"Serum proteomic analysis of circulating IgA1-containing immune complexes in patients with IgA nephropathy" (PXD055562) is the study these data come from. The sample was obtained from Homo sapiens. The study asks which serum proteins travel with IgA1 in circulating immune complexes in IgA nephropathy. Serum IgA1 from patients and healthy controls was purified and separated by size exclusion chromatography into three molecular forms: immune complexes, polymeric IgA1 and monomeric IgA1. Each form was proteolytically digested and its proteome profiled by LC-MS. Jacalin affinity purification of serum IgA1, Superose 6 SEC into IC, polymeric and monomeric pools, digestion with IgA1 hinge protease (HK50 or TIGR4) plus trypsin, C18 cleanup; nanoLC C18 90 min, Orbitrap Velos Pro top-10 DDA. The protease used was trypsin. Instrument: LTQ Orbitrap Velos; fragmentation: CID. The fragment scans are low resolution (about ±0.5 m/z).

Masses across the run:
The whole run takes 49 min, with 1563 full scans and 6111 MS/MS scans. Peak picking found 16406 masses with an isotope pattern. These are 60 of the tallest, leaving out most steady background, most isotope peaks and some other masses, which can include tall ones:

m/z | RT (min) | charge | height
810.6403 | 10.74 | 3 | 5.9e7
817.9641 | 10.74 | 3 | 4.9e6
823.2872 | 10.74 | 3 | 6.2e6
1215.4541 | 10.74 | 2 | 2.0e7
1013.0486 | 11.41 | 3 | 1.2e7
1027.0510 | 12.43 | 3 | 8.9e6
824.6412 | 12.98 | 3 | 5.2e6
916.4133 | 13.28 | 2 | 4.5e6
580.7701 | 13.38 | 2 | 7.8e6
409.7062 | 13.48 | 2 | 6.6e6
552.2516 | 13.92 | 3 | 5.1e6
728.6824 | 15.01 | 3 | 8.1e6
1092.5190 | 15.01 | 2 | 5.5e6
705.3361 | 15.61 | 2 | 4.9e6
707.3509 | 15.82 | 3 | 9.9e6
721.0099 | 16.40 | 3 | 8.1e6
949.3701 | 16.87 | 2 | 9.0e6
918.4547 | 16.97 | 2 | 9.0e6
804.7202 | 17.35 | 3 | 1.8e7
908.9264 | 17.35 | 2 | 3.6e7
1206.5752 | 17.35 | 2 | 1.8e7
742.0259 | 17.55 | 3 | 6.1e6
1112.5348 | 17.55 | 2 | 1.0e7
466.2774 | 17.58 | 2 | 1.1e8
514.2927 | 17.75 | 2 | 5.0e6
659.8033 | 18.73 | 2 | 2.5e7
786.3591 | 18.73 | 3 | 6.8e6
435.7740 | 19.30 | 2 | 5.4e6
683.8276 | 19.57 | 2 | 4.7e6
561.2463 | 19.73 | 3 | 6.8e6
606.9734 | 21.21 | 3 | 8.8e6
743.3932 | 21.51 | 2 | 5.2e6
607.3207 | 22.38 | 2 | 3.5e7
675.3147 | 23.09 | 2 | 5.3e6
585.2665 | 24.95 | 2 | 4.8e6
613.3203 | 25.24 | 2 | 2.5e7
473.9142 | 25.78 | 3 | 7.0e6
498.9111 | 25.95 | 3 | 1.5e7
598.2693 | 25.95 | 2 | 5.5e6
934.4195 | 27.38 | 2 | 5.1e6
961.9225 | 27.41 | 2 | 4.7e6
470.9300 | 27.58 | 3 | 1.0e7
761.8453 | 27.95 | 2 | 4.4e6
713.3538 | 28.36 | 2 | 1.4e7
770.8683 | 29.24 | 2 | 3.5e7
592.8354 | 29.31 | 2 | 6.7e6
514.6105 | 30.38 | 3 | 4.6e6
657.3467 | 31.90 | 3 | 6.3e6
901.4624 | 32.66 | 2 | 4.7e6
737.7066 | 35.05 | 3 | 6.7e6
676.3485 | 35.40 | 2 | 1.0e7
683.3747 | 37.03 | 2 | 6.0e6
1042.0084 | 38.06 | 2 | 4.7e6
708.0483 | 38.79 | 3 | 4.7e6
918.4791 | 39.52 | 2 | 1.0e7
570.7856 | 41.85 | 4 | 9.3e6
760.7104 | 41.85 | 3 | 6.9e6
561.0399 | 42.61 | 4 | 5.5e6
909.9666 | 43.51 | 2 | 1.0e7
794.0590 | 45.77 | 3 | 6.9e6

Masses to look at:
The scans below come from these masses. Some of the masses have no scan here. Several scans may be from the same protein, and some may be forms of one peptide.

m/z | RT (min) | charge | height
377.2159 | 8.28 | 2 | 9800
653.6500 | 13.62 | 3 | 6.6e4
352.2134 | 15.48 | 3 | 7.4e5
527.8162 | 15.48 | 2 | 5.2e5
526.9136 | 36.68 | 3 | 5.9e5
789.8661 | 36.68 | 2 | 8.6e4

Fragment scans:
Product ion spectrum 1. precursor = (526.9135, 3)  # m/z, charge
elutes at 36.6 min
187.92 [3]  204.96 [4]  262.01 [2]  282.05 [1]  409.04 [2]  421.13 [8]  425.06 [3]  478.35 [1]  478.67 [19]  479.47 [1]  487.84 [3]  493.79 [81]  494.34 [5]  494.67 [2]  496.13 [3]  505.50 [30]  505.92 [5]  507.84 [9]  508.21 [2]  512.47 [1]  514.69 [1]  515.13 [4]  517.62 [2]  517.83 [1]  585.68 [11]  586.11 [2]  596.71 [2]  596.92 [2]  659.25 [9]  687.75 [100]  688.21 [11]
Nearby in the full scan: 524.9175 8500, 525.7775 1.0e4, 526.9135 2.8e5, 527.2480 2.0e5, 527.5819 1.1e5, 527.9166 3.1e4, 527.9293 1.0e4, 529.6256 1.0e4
Proposed peptide: GM[+15.9949]GFDVDYDFLKR [99%]
Peak identities: b2 at 204.96, b4 at 409.04, y6(2+) at 421.13, y7(2+) at 478.67, a5 at 496.13, y12(3+) at 507.84, y9(2+) at 585.68, y10(2+) at 659.25, y11(2+) at 687.75

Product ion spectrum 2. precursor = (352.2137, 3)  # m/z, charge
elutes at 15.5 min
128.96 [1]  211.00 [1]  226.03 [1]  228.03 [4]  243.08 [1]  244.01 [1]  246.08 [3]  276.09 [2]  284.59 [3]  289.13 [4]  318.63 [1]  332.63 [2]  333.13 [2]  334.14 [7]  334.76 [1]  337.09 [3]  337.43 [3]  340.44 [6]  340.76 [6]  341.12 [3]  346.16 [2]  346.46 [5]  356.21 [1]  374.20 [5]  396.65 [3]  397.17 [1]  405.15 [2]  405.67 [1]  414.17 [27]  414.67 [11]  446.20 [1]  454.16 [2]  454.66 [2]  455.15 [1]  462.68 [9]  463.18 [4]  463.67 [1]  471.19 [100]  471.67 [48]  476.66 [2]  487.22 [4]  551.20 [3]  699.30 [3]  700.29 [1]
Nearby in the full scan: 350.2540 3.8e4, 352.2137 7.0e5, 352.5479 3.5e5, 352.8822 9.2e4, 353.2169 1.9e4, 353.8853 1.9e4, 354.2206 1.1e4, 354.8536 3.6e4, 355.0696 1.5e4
Proposed peptide: LDNQPIVKK [95%]
Peak identities: b6(2+) at 341.12, y3 at 374.20, y7(2+) at 414.17, b8(2+) at 454.66, y8-17(2+) or y8-18(2+) at 462.68, y8(2+) at 471.67, y4 at 487.22, b5-17 at 551.20

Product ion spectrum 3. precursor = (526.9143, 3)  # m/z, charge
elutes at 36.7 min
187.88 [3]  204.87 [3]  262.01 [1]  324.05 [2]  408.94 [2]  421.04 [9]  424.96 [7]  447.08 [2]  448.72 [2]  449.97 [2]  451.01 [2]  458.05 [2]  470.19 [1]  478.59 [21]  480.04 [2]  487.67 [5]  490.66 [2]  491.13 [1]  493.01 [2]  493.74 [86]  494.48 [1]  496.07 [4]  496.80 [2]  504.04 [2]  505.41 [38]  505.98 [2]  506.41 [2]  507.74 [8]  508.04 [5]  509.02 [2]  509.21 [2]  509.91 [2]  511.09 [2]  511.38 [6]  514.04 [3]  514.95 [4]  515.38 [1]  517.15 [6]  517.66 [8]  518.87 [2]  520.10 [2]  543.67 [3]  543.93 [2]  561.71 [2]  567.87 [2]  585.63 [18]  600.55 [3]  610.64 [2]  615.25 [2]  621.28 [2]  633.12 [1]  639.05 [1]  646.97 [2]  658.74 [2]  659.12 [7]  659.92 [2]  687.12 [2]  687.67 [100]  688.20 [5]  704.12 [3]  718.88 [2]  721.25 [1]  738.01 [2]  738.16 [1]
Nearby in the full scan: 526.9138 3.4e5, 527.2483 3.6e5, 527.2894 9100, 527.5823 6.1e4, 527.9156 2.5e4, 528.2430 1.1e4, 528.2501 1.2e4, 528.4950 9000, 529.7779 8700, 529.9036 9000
Proposed peptide: GM[+15.9949]GFDVDYDFLKR [35%]
Peak identities: y6(2+) at 421.04, y7(2+) at 478.59, y9(2+) at 585.63, y11(2+) at 687.67

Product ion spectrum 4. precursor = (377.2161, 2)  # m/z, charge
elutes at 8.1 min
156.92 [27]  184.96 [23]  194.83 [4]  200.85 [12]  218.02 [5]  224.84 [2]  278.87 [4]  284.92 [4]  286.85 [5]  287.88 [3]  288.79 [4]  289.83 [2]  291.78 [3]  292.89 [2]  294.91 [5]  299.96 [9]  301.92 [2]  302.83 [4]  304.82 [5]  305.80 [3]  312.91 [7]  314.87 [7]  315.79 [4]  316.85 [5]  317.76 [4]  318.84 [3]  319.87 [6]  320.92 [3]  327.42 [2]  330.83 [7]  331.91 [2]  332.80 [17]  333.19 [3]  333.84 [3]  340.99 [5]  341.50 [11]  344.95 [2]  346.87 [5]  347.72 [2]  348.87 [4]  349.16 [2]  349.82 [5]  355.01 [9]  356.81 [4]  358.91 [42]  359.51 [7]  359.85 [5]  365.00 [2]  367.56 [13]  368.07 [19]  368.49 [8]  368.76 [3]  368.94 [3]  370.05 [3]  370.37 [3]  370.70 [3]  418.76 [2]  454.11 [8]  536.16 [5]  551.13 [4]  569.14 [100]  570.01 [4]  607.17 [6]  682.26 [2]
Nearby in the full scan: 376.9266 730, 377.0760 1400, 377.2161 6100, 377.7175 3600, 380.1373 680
Proposed peptide: AIHDLGK [35%] or AEVLGHK [20%]
The fragments do not clearly separate these candidates.
Peak identities, taking the likeliest candidate: a2 at 156.92, b2 at 184.96, y3-17 at 299.96, y6-18(2+) at 332.80, y6(2+) at 341.50, precursor-18(2+) at 368.07, y5-18 at 551.13, y5 at 569.14, y5 M+1 at 570.01, b6 at 607.17

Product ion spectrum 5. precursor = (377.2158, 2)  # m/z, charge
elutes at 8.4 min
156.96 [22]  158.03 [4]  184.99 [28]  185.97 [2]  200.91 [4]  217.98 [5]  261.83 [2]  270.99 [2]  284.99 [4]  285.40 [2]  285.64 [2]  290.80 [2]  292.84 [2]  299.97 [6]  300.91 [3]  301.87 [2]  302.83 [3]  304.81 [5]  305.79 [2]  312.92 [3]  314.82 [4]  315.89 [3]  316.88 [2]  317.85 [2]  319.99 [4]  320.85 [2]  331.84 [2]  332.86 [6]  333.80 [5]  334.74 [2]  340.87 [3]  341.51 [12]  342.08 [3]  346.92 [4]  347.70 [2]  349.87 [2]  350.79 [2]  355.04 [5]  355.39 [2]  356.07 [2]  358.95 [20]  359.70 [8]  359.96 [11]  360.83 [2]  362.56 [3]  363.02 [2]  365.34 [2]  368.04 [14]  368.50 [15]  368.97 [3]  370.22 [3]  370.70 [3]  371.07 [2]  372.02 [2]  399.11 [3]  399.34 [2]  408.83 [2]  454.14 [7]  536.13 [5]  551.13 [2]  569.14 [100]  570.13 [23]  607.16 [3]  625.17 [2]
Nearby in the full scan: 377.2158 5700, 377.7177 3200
Proposed peptide: AIHDLGK [35%] or LADLHGK [25%]
The fragments do not clearly separate these candidates.
Peak identities, taking the likeliest candidate: a2 at 156.96, b2 at 184.99, y6(2+) at 341.51, precursor-18(2+) at 368.50, y5 at 569.14, y5 M+1 at 570.13

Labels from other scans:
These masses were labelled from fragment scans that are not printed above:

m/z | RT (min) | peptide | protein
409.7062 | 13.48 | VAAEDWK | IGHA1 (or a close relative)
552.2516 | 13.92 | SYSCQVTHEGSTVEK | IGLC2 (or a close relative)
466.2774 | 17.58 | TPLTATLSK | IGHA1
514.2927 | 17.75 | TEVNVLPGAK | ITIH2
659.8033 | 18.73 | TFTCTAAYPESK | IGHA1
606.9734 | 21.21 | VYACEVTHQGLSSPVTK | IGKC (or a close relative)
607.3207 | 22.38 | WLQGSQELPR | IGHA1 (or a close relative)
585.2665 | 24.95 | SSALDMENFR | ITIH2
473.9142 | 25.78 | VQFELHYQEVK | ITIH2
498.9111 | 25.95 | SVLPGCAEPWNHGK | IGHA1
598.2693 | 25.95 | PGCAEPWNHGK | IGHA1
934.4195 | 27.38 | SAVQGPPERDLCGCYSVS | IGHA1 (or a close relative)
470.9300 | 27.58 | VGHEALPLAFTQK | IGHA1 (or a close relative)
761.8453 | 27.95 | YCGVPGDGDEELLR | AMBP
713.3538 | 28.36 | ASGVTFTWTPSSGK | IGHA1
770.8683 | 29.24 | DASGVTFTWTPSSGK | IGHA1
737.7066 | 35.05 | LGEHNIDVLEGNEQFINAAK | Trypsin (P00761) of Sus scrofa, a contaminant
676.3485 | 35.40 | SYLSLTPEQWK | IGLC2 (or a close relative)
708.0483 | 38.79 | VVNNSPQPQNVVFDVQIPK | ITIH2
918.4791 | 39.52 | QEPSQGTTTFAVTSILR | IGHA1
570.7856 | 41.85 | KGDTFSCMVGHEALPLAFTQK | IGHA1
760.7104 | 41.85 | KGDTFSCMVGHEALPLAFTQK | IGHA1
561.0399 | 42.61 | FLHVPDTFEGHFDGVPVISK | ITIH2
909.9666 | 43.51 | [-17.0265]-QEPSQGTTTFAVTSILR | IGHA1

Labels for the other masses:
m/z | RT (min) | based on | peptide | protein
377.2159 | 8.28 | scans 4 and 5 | AIHDLGK (only a guess) | -
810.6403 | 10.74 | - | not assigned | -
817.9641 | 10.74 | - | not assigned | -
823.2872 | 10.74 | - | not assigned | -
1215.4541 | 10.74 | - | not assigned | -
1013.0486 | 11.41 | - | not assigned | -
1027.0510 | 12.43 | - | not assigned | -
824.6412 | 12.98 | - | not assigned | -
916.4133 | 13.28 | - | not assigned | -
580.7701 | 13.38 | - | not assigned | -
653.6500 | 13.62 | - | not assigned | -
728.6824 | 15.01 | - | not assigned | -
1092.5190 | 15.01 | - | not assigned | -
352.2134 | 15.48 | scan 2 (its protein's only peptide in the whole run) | LDNQPIVKK | CHD9 (rests on one peptide)
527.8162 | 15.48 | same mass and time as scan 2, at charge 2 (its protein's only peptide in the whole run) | LDNQPIVKK | CHD9 (rests on one peptide)
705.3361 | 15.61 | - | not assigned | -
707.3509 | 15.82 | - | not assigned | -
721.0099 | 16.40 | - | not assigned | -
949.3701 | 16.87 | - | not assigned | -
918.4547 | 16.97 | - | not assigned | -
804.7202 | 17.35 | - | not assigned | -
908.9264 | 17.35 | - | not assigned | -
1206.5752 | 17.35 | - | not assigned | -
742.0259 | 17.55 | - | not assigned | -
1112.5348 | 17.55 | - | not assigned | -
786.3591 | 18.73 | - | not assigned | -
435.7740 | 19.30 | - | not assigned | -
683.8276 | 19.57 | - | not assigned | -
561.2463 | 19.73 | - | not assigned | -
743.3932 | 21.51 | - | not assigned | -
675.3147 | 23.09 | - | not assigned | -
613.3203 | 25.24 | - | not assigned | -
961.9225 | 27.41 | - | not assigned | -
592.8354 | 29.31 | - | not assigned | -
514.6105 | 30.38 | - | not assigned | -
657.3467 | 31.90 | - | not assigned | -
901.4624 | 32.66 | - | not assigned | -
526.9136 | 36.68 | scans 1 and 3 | GM[+15.9949]GFDVDYDFLKR | ITIH2
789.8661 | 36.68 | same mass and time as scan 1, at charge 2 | GM[+15.9949]GFDVDYDFLKR | ITIH2
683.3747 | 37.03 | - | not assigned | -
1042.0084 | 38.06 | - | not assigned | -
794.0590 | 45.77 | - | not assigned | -